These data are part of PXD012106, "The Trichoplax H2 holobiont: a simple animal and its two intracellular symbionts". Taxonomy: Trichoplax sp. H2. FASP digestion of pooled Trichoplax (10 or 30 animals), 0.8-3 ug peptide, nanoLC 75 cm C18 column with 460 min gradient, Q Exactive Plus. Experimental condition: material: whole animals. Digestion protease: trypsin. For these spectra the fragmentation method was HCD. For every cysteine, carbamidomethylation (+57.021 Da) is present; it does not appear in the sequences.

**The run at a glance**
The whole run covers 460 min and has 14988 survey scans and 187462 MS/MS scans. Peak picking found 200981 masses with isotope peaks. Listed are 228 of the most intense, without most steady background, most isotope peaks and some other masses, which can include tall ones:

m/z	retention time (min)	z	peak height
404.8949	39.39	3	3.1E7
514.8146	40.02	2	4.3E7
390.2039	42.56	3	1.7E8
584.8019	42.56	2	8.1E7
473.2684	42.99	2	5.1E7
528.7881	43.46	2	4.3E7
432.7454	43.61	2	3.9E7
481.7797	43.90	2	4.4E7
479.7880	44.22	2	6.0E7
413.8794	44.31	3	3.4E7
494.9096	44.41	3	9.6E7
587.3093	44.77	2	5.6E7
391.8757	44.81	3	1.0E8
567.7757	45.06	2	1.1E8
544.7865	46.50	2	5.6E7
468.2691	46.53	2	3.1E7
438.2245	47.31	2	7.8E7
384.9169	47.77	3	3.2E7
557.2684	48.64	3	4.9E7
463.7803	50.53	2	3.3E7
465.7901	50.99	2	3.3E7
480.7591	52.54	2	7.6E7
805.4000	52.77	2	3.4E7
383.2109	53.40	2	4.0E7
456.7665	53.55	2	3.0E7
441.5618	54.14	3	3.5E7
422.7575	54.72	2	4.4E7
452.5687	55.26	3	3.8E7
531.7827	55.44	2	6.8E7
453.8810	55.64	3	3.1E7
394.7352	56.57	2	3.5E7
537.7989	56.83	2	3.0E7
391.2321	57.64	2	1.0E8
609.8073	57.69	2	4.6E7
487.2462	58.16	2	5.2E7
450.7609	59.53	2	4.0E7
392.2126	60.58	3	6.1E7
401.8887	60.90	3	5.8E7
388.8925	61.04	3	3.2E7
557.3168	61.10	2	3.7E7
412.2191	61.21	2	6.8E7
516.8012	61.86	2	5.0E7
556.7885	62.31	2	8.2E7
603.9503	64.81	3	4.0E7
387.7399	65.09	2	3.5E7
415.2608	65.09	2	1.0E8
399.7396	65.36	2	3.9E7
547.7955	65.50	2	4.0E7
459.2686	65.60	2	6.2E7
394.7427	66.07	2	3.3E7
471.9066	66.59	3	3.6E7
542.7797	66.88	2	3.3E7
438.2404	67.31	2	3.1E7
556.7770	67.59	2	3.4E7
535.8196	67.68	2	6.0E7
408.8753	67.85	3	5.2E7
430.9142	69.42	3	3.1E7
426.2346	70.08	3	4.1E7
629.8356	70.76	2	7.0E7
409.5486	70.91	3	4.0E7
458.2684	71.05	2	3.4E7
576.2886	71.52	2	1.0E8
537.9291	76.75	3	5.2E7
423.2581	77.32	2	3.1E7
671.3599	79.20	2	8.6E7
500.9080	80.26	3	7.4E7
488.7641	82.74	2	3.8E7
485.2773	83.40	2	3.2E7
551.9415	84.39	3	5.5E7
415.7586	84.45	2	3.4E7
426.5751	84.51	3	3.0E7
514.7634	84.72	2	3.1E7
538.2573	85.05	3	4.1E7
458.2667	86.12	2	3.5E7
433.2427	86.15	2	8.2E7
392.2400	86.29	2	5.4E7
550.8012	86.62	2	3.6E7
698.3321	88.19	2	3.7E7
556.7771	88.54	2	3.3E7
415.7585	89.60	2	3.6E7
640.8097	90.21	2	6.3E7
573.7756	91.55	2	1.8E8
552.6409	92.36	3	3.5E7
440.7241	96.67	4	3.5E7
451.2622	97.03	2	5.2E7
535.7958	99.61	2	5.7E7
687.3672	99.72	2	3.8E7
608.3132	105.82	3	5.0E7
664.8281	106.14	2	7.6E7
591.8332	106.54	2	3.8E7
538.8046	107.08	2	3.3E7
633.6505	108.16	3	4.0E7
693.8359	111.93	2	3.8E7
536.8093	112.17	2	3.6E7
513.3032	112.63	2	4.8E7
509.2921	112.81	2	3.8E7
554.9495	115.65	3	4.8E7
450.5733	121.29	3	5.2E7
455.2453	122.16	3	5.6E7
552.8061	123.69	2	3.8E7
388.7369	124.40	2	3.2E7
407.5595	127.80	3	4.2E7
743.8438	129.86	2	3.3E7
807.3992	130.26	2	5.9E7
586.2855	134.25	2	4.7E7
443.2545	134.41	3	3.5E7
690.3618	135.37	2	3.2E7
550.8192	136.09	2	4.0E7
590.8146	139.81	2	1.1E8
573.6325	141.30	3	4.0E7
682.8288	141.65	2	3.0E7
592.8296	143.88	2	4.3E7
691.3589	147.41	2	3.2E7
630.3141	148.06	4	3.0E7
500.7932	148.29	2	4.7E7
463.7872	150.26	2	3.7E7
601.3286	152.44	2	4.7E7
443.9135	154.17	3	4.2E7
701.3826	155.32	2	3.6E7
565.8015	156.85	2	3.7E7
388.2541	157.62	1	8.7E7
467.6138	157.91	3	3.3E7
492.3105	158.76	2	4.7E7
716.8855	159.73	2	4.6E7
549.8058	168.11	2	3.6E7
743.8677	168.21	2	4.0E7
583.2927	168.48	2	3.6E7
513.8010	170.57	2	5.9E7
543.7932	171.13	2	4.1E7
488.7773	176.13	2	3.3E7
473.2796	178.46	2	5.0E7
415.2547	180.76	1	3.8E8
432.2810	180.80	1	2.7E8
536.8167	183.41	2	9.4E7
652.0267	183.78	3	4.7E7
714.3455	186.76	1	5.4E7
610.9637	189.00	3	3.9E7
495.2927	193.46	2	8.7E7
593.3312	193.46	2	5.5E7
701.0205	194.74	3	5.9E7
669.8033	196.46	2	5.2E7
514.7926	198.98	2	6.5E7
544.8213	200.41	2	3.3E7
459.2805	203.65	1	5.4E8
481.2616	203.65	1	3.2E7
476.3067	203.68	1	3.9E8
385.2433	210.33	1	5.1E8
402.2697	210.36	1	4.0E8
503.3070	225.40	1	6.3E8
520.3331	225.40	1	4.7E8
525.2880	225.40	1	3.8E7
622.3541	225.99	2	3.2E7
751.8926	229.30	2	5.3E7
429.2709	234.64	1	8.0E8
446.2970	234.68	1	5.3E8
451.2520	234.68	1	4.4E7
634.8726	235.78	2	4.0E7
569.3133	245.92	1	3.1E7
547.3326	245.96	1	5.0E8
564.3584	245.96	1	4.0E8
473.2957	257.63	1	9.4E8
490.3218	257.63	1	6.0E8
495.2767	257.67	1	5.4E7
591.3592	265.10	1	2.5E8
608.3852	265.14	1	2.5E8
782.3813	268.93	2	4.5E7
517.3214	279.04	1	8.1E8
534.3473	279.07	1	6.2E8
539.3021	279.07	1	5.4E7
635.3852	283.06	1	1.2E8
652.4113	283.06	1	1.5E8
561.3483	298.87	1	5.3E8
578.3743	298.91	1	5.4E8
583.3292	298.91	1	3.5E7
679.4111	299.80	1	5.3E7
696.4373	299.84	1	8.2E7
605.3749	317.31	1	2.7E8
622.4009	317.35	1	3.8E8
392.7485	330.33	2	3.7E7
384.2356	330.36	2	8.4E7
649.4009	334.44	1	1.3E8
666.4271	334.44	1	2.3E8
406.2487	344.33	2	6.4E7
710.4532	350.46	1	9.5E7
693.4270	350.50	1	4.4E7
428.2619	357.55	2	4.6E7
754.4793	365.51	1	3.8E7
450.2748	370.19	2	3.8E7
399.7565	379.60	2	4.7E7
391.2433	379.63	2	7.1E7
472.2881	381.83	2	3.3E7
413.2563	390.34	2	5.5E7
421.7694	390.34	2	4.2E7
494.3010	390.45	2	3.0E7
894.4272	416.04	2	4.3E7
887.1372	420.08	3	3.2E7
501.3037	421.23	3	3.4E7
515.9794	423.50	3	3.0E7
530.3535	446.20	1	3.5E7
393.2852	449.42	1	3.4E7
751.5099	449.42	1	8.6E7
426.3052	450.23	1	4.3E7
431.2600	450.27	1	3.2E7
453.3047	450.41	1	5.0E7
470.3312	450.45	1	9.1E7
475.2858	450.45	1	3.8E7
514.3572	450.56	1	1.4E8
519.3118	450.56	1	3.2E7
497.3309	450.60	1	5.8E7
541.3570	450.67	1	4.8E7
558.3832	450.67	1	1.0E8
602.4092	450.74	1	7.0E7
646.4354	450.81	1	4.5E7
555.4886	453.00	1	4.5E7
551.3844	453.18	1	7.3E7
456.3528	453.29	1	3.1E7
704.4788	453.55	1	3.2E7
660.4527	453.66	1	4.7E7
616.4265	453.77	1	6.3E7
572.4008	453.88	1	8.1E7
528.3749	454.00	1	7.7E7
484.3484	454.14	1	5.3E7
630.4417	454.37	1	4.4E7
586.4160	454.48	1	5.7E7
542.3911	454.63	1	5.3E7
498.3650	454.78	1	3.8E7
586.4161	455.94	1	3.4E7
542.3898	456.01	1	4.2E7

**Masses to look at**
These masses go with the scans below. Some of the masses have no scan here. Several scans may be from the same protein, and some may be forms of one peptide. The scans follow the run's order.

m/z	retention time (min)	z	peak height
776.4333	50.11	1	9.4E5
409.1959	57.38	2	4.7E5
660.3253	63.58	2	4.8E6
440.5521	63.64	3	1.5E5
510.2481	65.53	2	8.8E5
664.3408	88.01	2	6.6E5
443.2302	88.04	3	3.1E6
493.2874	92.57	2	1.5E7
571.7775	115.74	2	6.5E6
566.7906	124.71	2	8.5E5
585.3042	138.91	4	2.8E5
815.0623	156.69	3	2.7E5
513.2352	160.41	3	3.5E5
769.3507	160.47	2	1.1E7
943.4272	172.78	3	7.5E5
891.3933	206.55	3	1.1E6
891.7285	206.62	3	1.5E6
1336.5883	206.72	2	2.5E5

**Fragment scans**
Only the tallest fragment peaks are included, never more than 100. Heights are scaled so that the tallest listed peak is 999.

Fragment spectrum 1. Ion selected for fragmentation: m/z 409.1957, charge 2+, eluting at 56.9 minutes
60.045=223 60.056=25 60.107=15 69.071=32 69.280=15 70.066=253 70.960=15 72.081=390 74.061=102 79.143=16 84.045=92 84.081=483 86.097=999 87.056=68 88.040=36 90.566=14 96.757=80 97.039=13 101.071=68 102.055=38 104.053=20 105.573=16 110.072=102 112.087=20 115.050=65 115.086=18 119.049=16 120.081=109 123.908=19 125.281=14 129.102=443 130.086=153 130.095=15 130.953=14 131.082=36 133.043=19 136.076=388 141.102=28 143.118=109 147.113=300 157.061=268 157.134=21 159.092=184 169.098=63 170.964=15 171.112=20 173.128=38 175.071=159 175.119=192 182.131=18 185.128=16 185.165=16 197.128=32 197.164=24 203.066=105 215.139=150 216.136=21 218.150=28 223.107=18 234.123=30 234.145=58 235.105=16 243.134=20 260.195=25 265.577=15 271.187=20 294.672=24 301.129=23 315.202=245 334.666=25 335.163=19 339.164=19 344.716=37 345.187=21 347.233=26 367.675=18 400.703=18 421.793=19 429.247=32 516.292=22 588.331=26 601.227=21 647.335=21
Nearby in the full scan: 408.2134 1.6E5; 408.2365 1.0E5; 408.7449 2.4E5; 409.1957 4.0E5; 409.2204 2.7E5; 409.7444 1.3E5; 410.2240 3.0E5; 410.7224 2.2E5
Best hit: SDWNPAK (95%)
Labelled peaks:
60.045: a1
70.066: imm P
84.081: imm K-NH3
87.056: imm N
88.040: imm D
129.102: y1-H2O
130.086: y1-NH3
147.113: y1
159.092: imm W
175.071: a2
203.066: b2
218.150: y2
315.202: y3
429.247: y4

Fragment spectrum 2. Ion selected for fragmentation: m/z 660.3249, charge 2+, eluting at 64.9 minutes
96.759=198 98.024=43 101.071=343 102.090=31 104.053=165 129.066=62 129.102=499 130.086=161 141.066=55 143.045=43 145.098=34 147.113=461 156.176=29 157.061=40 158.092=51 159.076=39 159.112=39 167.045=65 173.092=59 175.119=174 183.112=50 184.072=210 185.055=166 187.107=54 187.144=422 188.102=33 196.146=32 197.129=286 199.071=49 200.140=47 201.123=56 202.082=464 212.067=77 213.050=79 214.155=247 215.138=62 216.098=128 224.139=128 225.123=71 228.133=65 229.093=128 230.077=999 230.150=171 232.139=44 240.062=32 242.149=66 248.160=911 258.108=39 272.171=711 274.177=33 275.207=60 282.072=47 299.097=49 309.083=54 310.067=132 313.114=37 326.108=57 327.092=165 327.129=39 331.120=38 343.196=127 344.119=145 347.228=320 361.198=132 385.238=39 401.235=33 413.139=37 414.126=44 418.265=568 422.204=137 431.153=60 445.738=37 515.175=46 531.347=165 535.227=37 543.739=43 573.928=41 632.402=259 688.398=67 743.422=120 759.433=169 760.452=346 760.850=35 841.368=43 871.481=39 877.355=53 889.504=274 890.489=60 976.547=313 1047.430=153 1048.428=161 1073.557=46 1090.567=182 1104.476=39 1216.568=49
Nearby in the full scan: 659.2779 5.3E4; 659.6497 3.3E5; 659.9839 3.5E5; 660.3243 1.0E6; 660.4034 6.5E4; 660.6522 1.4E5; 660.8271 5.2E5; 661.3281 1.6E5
Best hit: NDNSEQTIAVTK (99%)
Labelled peaks:
101.071: imm Q
129.102: y1-H2O
130.086: y1-NH3
147.113: y1
183.112: int VT-H2O
187.144: int TI-CO
197.129: int TI-H2O
201.123: int VT
202.082: a2
212.067: b2-H2O
213.050: b2-NH3
215.138: int TI
230.077: b2
230.150: y2-H2O
248.160: y2
258.108: int EQ
326.108: b3-H2O
327.092: b3-NH3
343.196: int QTI
344.119: b3
347.228: y3
401.235: y4-NH3
413.139: b4-H2O
414.126: b4-NH3
418.265: y4
431.153: b4
531.347: y5
632.402: y6
743.422: y7-NH3
760.452: y7
871.481: y8-H2O
889.504: y8
976.547: y9
1073.557: y10-NH3
1090.567: y10

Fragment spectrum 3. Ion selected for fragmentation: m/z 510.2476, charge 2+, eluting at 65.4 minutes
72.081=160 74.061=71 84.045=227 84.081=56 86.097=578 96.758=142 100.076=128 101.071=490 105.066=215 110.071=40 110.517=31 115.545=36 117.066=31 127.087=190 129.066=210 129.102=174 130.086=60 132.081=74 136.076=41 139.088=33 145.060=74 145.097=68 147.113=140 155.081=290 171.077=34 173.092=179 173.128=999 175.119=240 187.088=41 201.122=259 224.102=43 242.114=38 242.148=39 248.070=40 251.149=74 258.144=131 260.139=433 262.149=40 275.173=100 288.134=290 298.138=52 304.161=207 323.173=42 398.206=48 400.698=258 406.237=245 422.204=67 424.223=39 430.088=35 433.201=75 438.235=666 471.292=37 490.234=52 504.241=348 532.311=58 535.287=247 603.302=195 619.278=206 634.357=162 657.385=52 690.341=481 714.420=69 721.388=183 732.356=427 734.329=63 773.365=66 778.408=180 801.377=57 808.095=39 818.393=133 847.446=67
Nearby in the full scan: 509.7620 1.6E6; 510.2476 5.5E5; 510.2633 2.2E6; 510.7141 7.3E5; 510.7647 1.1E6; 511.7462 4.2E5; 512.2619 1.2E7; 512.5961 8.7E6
Best hit: TWIENNSR (98%)
Labelled peaks:
74.061: a1
84.045: imm E-H2O
86.097: imm L/I
175.119: y1
260.139: a2
262.149: y2
288.134: b2
490.234: y4
619.278: y5
732.356: y6
Probably mixed in: SLQSVAEER/2 at m/z 509.76, with b2 201.122, y2 304.161, y3 433.201, y4 504.241, y6 690.341, y7 818.393

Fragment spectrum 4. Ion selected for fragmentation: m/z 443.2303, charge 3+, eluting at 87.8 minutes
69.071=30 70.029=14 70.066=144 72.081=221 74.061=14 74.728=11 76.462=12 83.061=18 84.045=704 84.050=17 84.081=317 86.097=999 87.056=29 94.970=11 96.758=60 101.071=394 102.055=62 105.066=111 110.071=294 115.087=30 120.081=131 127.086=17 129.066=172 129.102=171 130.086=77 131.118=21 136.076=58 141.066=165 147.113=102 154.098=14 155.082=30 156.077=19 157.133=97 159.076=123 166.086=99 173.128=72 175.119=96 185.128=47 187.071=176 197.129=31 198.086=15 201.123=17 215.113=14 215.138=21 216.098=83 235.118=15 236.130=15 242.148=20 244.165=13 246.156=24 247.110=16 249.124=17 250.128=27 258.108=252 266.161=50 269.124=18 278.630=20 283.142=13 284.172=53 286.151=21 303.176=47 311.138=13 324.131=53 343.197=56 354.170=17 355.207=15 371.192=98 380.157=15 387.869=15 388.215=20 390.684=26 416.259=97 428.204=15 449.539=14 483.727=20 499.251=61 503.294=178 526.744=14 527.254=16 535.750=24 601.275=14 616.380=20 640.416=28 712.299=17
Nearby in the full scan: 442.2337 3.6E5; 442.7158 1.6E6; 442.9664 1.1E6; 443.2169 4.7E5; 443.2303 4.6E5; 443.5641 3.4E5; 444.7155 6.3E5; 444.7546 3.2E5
Best hit: GEHPYQISLQR (99%)
Labelled peaks:
70.066: imm P
84.045: imm E-H2O
86.097: imm L/I
101.071: imm Q
102.055: imm E
110.071: imm H
136.076: imm Y
159.076: a2
175.119: y1
187.071: b2
286.151: y2-NH3
303.176: y2
324.131: b3
416.259: y3
503.294: y4
616.380: y5
712.299: b6

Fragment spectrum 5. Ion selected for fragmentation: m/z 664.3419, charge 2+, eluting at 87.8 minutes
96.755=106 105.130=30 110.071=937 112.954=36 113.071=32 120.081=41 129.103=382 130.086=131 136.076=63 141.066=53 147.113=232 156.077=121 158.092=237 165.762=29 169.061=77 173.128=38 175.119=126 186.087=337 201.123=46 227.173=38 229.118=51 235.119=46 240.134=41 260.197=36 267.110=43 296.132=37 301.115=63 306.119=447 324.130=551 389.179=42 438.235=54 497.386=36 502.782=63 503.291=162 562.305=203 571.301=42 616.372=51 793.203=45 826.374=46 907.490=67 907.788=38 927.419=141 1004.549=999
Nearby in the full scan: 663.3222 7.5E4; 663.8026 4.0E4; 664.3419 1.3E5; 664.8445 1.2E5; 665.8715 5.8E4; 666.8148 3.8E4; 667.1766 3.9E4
Same neutral mass as scan 4, in a different charge state and at about the same time. Recurring here: that scan's b3, y1, y4 and y5.
Best hit: GEHPYQISLQR (99%)
Labelled peaks:
110.071: imm H
136.076: imm Y
158.092: y1-NH3
169.061: b2-H2O
173.128: int IS-CO
175.119: y1
201.123: int IS
235.119: int HP
267.110: int EH
296.132: a3
306.119: b3-H2O
324.130: b3
389.179: int PYQ
502.782: y8 2+
503.291: y4
562.305: y9-H2O 2+
571.301: y9 2+
616.372: y5
907.490: y7
1004.549: y8

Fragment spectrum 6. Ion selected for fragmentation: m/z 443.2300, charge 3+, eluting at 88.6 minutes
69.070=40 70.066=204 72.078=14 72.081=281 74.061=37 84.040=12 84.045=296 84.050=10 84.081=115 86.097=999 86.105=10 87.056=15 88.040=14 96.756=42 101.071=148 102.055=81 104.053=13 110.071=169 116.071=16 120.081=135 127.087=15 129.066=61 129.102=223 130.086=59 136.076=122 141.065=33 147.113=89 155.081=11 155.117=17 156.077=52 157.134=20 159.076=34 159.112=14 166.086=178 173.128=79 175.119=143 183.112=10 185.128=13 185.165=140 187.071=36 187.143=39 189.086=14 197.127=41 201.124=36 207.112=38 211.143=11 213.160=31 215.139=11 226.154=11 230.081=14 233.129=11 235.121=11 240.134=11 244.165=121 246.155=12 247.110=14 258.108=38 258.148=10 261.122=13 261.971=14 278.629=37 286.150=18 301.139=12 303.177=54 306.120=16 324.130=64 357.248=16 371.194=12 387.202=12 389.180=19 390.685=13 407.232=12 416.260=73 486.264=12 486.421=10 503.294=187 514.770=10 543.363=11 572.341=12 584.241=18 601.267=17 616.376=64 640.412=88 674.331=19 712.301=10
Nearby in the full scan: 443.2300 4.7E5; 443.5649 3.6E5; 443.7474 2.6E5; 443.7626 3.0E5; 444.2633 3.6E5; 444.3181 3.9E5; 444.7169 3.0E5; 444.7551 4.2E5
Same precursor as scan 4. Shared peaks include that scan's b2, b3, b6, y1, y2, y3, y4 and y5.
Best hit: GEHPYQISLQR (99%)
Labelled peaks:
70.066: imm P
84.045: imm E-H2O
86.097: imm L/I
101.071: imm Q
102.055: imm E
110.071: imm H
136.076: imm Y
159.076: a2
173.128: int IS-CO
175.119: y1
183.112: int IS-H2O
187.071: b2
201.124: int IS
233.129: int PY-CO
261.122: int PY
286.150: y2-NH3
303.177: y2
306.120: b3-H2O
324.130: b3
389.180: int PYQ
416.260: y3
486.264: y4-NH3
503.294: y4
584.241: b5
616.376: y5
712.301: b6

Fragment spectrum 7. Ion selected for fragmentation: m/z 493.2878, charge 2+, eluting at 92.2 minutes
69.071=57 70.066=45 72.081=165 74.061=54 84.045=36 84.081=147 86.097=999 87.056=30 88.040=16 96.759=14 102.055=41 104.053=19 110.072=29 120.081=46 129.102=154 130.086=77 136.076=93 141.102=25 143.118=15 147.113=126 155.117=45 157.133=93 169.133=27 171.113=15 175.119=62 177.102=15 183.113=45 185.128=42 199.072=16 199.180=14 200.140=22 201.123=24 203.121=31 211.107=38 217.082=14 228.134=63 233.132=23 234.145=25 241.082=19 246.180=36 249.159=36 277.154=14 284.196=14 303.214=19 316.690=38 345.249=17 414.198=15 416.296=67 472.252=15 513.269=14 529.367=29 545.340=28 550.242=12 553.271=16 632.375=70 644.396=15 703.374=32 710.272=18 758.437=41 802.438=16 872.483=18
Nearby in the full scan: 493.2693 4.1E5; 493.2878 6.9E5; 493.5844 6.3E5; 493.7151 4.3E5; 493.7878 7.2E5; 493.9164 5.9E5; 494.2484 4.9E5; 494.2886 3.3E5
Best hit: INNDIAVVK (80%) or LNNDIAVVK (20%)
Labelled peaks under the best match:
72.081: imm V
84.081: imm K-NH3
86.097: imm L/I
87.056: imm N
88.040: imm D
129.102: y1-H2O
130.086: y1-NH3
143.118: int AV-CO
147.113: y1
157.133: int IA-CO
171.113: int AV
185.128: int IA
200.140: a2
211.107: b2-NH3
228.134: b2
246.180: y2
284.196: int IAV
345.249: y3
414.198: int NDIA
529.367: y5
644.396: y6
758.437: y7
872.483: y8

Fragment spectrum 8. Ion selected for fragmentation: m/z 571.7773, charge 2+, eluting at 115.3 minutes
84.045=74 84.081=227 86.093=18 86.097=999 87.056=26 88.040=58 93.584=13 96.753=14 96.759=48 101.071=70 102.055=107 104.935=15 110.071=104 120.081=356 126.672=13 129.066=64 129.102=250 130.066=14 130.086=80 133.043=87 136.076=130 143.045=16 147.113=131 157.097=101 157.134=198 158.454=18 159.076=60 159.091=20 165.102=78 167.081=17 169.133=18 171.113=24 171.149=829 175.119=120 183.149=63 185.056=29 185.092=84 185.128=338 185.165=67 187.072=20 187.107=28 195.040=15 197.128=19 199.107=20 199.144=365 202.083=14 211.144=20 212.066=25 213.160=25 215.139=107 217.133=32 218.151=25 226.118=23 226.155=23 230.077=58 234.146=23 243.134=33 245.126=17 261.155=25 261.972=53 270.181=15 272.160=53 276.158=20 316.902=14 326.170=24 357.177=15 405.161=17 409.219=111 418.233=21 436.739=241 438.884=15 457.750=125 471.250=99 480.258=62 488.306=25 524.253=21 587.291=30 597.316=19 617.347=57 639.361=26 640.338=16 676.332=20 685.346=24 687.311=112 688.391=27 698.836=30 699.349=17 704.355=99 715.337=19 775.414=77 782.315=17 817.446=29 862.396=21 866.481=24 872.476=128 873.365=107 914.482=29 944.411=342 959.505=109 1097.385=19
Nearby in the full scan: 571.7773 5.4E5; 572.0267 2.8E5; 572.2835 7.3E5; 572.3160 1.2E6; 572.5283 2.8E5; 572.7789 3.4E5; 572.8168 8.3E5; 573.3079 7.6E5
Best hit: VVAGEYDFSR (99%)
Labelled peaks:
84.045: imm E-H2O
88.040: imm D
102.055: imm E
120.081: imm F
136.076: imm Y
171.149: a2
175.119: y1
199.144: b2
245.126: y2-NH3
270.181: b3
357.177: int VAGE
409.219: y3
687.311: y5
944.411: y8

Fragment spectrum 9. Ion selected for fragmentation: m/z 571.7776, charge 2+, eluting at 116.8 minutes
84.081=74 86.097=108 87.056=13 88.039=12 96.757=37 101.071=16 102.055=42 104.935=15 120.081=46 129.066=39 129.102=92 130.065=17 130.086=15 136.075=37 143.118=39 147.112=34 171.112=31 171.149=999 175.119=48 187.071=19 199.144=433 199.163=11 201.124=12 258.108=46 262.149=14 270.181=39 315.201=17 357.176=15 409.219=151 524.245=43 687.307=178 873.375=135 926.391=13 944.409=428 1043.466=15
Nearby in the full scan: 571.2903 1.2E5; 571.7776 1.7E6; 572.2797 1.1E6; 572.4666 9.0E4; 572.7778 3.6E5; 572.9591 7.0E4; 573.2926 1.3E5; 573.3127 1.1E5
The same precursor as scan 8, but 2 min later. The peaks in common include scan 8's b2, b3, y1, y3, y5 and y8.
Best hit: VVAGEYDFSR (99%)
Labelled peaks:
88.039: imm D
101.071: int AG-CO
102.055: imm E
120.081: imm F
129.066: int AG
136.075: imm Y
143.118: int VA-CO
171.112: int VA
171.149: a2
175.119: y1
187.071: int GE
199.144: b2
258.108: int AGE
262.149: y2
270.181: b3
357.176: int VAGE
409.219: y3
524.245: y4
687.307: y5
873.375: y7
926.391: y8-H2O
944.409: y8

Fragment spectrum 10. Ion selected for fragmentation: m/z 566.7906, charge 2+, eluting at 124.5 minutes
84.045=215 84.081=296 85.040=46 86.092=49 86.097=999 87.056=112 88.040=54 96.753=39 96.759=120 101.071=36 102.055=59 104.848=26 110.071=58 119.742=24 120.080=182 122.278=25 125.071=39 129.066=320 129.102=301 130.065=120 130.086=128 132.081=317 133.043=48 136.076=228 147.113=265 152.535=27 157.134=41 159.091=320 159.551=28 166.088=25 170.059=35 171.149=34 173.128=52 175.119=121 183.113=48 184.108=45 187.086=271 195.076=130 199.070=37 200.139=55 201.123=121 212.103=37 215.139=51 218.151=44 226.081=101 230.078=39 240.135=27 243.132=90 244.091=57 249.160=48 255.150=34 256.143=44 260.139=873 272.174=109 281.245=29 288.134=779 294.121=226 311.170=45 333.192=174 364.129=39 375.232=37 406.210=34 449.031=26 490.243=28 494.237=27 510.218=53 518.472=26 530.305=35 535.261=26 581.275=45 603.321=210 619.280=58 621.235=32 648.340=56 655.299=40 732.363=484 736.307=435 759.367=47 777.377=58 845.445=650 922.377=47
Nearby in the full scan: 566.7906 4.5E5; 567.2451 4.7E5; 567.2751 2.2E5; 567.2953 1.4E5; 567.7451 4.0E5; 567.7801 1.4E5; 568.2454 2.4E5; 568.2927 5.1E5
Compared with scan 3, this peptide measures about 113.09 Da heavier. The peaks in common include scan 3's b2. Moved by the same mass: scan 3's y2 to 375.232 (y3 here), y4 to 603.321 (y5 here), y5 to 732.363 (y6 here), y6 to 845.445 (y7 here).
Best hit: TWIENNSRI (95%)
Labelled peaks:
84.045: imm E-H2O
86.097: imm L/I
87.056: imm N
102.055: imm E
159.091: imm W
215.139: int IE-CO
226.081: int EN-H2O
243.132: int IE
244.091: int EN
260.139: a2
288.134: b2
375.232: y3
603.321: y5
732.363: y6
845.445: y7

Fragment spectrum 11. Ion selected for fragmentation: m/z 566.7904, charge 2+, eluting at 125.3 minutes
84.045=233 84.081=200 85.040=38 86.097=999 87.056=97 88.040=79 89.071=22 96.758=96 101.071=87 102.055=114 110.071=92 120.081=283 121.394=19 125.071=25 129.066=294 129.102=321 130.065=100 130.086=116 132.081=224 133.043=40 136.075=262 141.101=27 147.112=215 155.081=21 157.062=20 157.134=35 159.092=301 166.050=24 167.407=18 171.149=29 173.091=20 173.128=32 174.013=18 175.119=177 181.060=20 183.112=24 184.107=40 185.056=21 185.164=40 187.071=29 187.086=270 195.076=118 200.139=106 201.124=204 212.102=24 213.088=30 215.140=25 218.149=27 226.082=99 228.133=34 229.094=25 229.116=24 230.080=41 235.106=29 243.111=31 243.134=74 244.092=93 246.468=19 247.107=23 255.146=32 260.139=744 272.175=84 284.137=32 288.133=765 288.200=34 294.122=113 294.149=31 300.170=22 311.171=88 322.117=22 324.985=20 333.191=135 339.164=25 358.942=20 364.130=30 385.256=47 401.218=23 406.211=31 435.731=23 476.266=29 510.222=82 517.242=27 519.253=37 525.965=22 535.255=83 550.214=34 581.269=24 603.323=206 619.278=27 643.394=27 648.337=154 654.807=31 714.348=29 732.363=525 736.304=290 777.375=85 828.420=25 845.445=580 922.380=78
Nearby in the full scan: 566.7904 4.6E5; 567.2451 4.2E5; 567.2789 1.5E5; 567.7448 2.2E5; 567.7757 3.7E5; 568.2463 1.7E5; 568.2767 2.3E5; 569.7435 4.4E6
The same precursor as scan 10. The peaks in common include that scan's b2, y5, y6 and y7.
Best hit: TWIENNSRI (95%)
Labelled peaks:
84.045: imm E-H2O
86.097: imm L/I
87.056: imm N
102.055: imm E
159.092: imm W
260.139: a2
288.133: b2
288.200: y2
401.218: b3
603.323: y5
714.348: y6-H2O
732.363: y6
828.420: y7-NH3
845.445: y7

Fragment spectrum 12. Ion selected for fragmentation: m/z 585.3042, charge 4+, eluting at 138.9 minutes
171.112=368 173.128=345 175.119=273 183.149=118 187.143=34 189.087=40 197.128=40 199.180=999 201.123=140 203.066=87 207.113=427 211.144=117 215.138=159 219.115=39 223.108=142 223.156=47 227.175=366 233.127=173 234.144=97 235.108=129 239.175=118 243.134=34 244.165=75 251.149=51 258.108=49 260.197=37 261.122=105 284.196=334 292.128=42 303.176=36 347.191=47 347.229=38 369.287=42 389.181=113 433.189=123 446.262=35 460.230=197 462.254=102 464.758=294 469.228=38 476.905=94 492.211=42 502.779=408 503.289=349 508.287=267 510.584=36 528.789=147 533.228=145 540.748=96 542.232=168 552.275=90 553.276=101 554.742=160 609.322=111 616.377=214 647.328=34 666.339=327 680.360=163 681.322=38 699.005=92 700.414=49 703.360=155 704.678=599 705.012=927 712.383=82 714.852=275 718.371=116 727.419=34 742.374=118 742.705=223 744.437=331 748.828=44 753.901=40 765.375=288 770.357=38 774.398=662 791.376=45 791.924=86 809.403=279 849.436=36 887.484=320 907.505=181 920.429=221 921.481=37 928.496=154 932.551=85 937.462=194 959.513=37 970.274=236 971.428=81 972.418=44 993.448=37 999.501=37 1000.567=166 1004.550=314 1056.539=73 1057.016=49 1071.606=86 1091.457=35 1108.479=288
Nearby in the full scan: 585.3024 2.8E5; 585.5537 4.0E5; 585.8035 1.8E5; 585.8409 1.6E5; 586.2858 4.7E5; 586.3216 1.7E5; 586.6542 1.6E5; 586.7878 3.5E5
Compared with scan 5, the neutral mass is about 1010.52 Da heavier. Recurring here: that scan's y1, y4, y5, y7, y8 and y8 2+.
Best hit: IIN[Deamidated]GQNDVRGEHPYQISLQR (60%) or IINGQN[Deamidated]DVRGEHPYQISLQR (25%) or IINGQNDVRGEHPYQISLQR with an M+1 precursor (5%)
Labelled peaks under the best match:
175.119: y1
199.180: a2
227.175: b2
303.176: y2
389.181: int PYQ
502.779: y8 2+
503.289: y4
616.377: y5
647.328: y16 3+
666.339: y17 3+
704.678: y18 3+
705.012: y18 3+ isotope
742.374: y19 3+
742.705: y19 3+ isotope
744.437: y6
791.924: y13 2+
849.436: y14 2+
907.505: y7
1004.550: y8

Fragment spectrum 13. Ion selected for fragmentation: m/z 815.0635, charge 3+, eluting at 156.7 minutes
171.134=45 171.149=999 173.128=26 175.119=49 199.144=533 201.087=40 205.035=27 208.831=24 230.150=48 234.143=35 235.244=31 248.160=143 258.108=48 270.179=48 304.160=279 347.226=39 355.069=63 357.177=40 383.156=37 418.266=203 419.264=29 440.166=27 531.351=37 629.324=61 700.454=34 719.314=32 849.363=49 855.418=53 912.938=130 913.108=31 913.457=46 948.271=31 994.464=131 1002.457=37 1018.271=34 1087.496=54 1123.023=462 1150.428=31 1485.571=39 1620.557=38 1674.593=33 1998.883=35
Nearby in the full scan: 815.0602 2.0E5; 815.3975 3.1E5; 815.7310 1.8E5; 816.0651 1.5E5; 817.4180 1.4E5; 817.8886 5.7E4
Against scan 2, this peptide measures about 1123.53 Da heavier. Recurring here: that scan's y2, y3, y4 and y5.
Best hit: VVAGEYDFSRNDNSEQTIAVTK (90%)
Labelled peaks:
171.149: a2
199.144: b2
230.150: y2-H2O
248.160: y2
258.108: int EQ
270.179: b3
347.226: y3
357.177: int VAGE
418.266: y4
531.351: y5
855.418: y15 2+
912.938: y16 2+
994.464: y17 2+
1087.496: y19 2+
1123.023: y20 2+

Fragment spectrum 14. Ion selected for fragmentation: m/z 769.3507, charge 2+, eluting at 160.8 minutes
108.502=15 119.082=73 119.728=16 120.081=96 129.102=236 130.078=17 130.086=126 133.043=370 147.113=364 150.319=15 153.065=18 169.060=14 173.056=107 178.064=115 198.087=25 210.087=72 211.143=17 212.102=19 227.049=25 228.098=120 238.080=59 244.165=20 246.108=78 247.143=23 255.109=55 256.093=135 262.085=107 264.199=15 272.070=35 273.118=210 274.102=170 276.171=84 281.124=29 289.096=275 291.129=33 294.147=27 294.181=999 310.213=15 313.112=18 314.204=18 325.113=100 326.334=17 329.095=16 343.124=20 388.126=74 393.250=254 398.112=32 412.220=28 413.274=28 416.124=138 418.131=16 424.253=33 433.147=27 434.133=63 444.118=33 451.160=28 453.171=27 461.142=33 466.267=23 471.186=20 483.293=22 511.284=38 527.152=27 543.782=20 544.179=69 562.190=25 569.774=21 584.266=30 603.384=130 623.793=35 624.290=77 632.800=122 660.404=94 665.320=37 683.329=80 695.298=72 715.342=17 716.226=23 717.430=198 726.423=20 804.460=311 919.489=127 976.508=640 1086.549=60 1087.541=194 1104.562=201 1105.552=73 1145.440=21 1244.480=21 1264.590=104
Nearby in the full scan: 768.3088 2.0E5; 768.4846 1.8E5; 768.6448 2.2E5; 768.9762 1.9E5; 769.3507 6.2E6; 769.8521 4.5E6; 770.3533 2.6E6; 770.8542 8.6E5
Best hit: DGTCQGDSGGPLVFK (99%)
Labelled peaks:
120.081: imm F
129.102: y1-H2O
130.086: y1-NH3
133.043: imm C(cam)
147.113: y1
173.056: b2
211.143: int PL
212.102: int GGP
246.108: a3
247.143: int VF
256.093: b3-H2O
262.085: int TC
274.102: b3
276.171: y2-H2O
289.096: int CQ
294.181: y2
310.213: int PLV
393.250: y3
416.124: b4-H2O
434.133: b4
461.142: int CQGD
543.782: y11-H2O 2+
544.179: b5-H2O
562.190: b5
603.384: y5
623.793: y12-H2O 2+
624.290: y12-NH3 2+
632.800: y12 2+
660.404: y6
683.329: y13 2+
716.226: b7-H2O
717.430: y7
804.460: y8
919.489: y9
976.508: y10
1086.549: y11-H2O
1087.541: y11-NH3
1104.562: y11
1145.440: b12
1264.590: y12

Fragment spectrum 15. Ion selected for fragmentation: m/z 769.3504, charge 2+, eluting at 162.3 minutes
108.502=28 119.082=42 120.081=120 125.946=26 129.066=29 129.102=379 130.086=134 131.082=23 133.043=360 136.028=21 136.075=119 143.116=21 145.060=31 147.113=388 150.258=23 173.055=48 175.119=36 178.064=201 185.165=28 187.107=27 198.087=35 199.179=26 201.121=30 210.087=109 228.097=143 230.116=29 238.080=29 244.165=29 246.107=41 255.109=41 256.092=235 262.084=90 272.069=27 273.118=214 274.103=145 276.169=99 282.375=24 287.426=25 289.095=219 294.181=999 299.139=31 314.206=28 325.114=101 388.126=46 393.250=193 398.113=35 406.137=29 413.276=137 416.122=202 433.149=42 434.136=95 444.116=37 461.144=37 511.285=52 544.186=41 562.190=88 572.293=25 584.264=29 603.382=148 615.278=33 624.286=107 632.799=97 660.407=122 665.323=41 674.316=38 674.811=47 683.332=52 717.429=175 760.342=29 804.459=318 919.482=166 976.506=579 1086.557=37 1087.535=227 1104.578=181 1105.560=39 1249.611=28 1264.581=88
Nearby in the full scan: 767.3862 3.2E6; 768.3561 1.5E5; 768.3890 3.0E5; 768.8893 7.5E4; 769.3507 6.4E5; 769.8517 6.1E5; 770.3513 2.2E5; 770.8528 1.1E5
The same precursor as scan 14, but 2 min later. The peaks in common include that scan's y7, y8, y9, y10, y11, y12, y12 2+ and y13 2+.
Best hit: DGTCQGDSGGPLVFK (99%)
Labelled peaks:
120.081: imm F
129.102: y1-H2O
130.086: y1-NH3
133.043: imm C(cam)
145.060: a2
147.113: y1
173.055: b2
246.107: a3
256.092: b3-H2O
262.084: int TC
274.103: b3
276.169: y2-H2O
289.095: int CQ
294.181: y2
393.250: y3
406.137: a4
416.122: b4-H2O
434.136: b4
461.144: int CQGD
544.186: b5-H2O
562.190: b5
603.382: y5
624.286: y12-NH3 2+
632.799: y12 2+
660.407: y6
674.316: y13-H2O 2+
674.811: y13-NH3 2+
683.332: y13 2+
717.429: y7
760.342: precursor-H2O 2+
804.459: y8
919.482: y9
976.506: y10
1086.557: y11-H2O
1087.535: y11-NH3
1104.578: y11
1264.581: y12

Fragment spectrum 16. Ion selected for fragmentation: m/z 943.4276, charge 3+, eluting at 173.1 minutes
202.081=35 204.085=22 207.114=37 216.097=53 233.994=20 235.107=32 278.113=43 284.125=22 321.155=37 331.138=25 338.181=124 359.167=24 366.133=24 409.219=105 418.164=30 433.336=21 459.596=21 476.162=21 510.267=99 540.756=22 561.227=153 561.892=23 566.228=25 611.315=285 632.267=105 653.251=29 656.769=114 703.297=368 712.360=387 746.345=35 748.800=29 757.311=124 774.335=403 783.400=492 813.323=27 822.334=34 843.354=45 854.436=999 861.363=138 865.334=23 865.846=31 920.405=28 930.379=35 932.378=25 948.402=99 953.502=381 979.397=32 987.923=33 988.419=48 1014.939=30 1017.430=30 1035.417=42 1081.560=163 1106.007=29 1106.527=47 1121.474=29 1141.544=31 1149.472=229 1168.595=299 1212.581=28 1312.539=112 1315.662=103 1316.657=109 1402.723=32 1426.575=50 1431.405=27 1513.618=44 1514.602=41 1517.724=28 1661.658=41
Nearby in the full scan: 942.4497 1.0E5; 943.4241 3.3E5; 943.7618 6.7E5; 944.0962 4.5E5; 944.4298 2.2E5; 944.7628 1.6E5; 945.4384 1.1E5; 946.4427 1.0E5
Best hit: RSDSDAAASSSNYNSFSQVAATTTAYR (99%)
Labelled peaks:
202.081: int SN
207.114: int SF-CO
216.097: int SQ
235.107: int SF
278.113: int NY
321.155: y2-NH3
338.181: y2
359.167: b3
409.219: y3
510.267: y4
561.227: b5
611.315: y5
632.267: b6
656.769: b13 2+
703.297: b7
712.360: y6
746.345: a8
748.800: b15-NH3 2+
757.311: b15 2+
774.335: b8
783.400: y7
822.334: b16-NH3 2+
843.354: b9-H2O
854.436: y8
861.363: b9
865.846: b17-NH3 2+
920.405: a10
930.379: b10-H2O
948.402: b10
953.502: y9
987.923: b19 2+
988.419: b19 2+ isotope
1014.939: b20-NH3 2+
1017.430: b11-H2O
1081.560: y10
1121.474: a12
1149.472: b12
1168.595: y11
1312.539: b13
1315.662: y12
1316.657: y12 isotope
1426.575: b14
1513.618: b15

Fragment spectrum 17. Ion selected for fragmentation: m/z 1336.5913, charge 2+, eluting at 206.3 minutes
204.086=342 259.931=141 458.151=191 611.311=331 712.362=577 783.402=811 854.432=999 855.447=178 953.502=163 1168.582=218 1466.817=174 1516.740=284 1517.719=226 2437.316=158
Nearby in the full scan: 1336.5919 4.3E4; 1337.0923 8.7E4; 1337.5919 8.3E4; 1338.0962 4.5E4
Relative to scan 16, the neutral mass is about 156.09 Da lighter. Shared peaks include that scan's y5, y6, y7, y8, y9 and y11.
Best hit: SDSDAAASSSNYNSFSQVAATTTAYR (90%)
Labelled peaks:
458.151: b5-H2O
611.311: y5
712.362: y6
783.402: y7
854.432: y8
953.502: y9
1168.582: y11
1516.740: y14

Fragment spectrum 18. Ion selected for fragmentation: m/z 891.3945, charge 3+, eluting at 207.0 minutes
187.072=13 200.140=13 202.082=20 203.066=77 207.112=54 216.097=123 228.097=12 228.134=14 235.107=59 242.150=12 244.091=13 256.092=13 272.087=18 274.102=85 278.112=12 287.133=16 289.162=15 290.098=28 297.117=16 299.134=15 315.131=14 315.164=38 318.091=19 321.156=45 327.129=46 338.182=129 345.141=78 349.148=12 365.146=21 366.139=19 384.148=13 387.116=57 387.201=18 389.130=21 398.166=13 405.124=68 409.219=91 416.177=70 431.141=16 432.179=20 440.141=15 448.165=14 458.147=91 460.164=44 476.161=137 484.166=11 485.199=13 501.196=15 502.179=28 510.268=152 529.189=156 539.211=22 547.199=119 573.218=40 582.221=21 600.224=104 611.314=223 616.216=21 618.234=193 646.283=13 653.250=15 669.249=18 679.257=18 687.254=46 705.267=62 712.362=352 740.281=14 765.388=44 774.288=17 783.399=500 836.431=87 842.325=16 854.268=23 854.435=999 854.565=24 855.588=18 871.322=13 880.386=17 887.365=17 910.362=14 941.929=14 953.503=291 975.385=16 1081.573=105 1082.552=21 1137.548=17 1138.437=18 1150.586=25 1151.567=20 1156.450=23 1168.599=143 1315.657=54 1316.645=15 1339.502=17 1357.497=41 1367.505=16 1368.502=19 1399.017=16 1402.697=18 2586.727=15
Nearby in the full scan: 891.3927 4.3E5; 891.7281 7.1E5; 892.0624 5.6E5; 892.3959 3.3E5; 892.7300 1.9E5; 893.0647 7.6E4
The same neutral mass as scan 17, at another charge. Shared peaks include that scan's y5, y6, y7, y8, y9 and y11.
Best hit: SDSDAAASSSNYNSFSQVAATTTAYR (99%)
Labelled peaks:
187.072: int DA
200.140: int QV-CO
202.082: int SN
203.066: b2
207.112: int SF-CO
216.097: int SQ
228.134: int QV
235.107: int SF
242.150: int VAA
256.092: int SDA-H2O
272.087: b3-H2O
274.102: int SDA
278.112: int NY
290.098: b3
315.164: int SQV
318.091: int DSD
321.156: y2-NH3
338.182: y2
345.141: int SDAA
349.148: int NSF
365.146: int SNY
387.116: b4-H2O
389.130: int DSDA
405.124: b4
409.219: y3
448.165: a5
458.147: b5-H2O
476.161: b5
510.268: y4
529.189: b6-H2O
547.199: b6
600.224: b7-H2O
611.314: y5
618.234: b7
687.254: b8-H2O
705.267: b8
712.362: y6
765.388: y7-H2O
774.288: b9-H2O
783.399: y7
836.431: y8-H2O
854.435: y8
953.503: y9
1138.437: b12-H2O
1150.586: y11-H2O
1151.567: y11-NH3
1168.599: y11
1315.657: y12
1339.502: b14-H2O
1402.697: y13

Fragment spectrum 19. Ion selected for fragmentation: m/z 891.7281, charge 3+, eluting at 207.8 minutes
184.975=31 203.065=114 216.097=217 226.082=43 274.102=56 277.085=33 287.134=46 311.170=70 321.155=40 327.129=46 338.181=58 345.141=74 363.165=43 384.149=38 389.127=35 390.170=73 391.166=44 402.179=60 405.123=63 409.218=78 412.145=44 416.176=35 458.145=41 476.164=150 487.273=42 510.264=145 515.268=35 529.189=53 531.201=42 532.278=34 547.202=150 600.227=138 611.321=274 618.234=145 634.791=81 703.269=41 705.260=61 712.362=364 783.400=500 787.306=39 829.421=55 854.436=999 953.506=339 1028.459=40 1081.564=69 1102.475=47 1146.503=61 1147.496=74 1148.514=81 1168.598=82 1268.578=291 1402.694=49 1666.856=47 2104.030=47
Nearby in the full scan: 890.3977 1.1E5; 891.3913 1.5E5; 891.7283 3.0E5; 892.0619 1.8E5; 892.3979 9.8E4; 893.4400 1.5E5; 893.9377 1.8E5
Best hit: SDSDAAASSSNYNSFSQVAATTTAYR with an M+1 precursor (85%) or SDSDAAASSSN[Deamidated]YNSFSQVAATTTAYR (5%) or SDSDAAASSSNYN[Deamidated]SFSQVAATTTAYR (5%)
Labelled peaks under the best match:
203.065: b2
216.097: int SQ
274.102: int SDA
321.155: y2-NH3
338.181: y2
345.141: int SDAA
363.165: int FSQ
389.127: int DSDA
405.123: b4
409.218: y3
458.145: b5-H2O
476.164: b5
510.264: y4
529.189: b6-H2O
532.278: y10-H2O 2+
547.202: b6
600.227: b7-H2O
611.321: y5
618.234: b7
705.260: b8
712.362: y6
783.400: y7
854.436: y8
953.506: y9
1081.564: y10
1168.598: y11
1402.694: y13

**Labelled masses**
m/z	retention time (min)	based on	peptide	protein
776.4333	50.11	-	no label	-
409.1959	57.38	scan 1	SDWNPAK	Peptidase S1 domain-containing protein (B3RWR7)
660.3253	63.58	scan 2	NDNSEQTIAVTK	Peptidase S1 domain-containing protein (B3RWR7)
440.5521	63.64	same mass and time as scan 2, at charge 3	NDNSEQTIAVTK	Peptidase S1 domain-containing protein (B3RWR7)
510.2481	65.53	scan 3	TWIENNSR	Peptidase S1 domain-containing protein (B3RWR7)
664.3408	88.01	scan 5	GEHPYQISLQR	Peptidase S1 domain-containing protein (B3RWR7)
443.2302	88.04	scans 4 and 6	GEHPYQISLQR	Peptidase S1 domain-containing protein (B3RWR7)
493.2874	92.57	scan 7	INNDIAVVK (I or L uncertain)	Peptidase S1 domain-containing protein (B3RWR7)
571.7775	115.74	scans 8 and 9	VVAGEYDFSR	Peptidase S1 domain-containing protein (B3RWR7)
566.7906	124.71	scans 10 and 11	TWIENNSRI	Peptidase S1 domain-containing protein (B3RWR7)
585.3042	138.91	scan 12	IIN[Deamidated]GQNDVRGEHPYQISLQR (modification uncertain)	Peptidase S1 domain-containing protein (B3RWR7)
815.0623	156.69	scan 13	VVAGEYDFSRNDNSEQTIAVTK	Peptidase S1 domain-containing protein (B3RWR7)
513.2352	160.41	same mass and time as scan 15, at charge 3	DGTCQGDSGGPLVFK	Peptidase S1 domain-containing protein (B3RWR7)
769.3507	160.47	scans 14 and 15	DGTCQGDSGGPLVFK	Peptidase S1 domain-containing protein (B3RWR7)
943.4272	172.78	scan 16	RSDSDAAASSSNYNSFSQVAATTTAYR	Peptidase S1 domain-containing protein (B3RWR7)
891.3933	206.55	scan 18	SDSDAAASSSNYNSFSQVAATTTAYR	Peptidase S1 domain-containing protein (B3RWR7)
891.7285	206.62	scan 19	SDSDAAASSSNYNSFSQVAATTTAYR with an M+1 precursor	Peptidase S1 domain-containing protein (B3RWR7)
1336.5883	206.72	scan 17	SDSDAAASSSNYNSFSQVAATTTAYR	Peptidase S1 domain-containing protein (B3RWR7)

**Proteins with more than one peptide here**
- Scans 1, 2, 3, 4, 5, 6, 7, 8, 9, 10, 11, 12, 13, 14, 15, 16, 17, 18 and 19: 12 peptides of Peptidase S1 domain-containing protein (TRIADDRAFT_63971, B3RWR7, Trichoplax adhaerens). These scans cover residues 50-69, 109-130, 135-150, 204-245 and 279-287 of its 287 residues.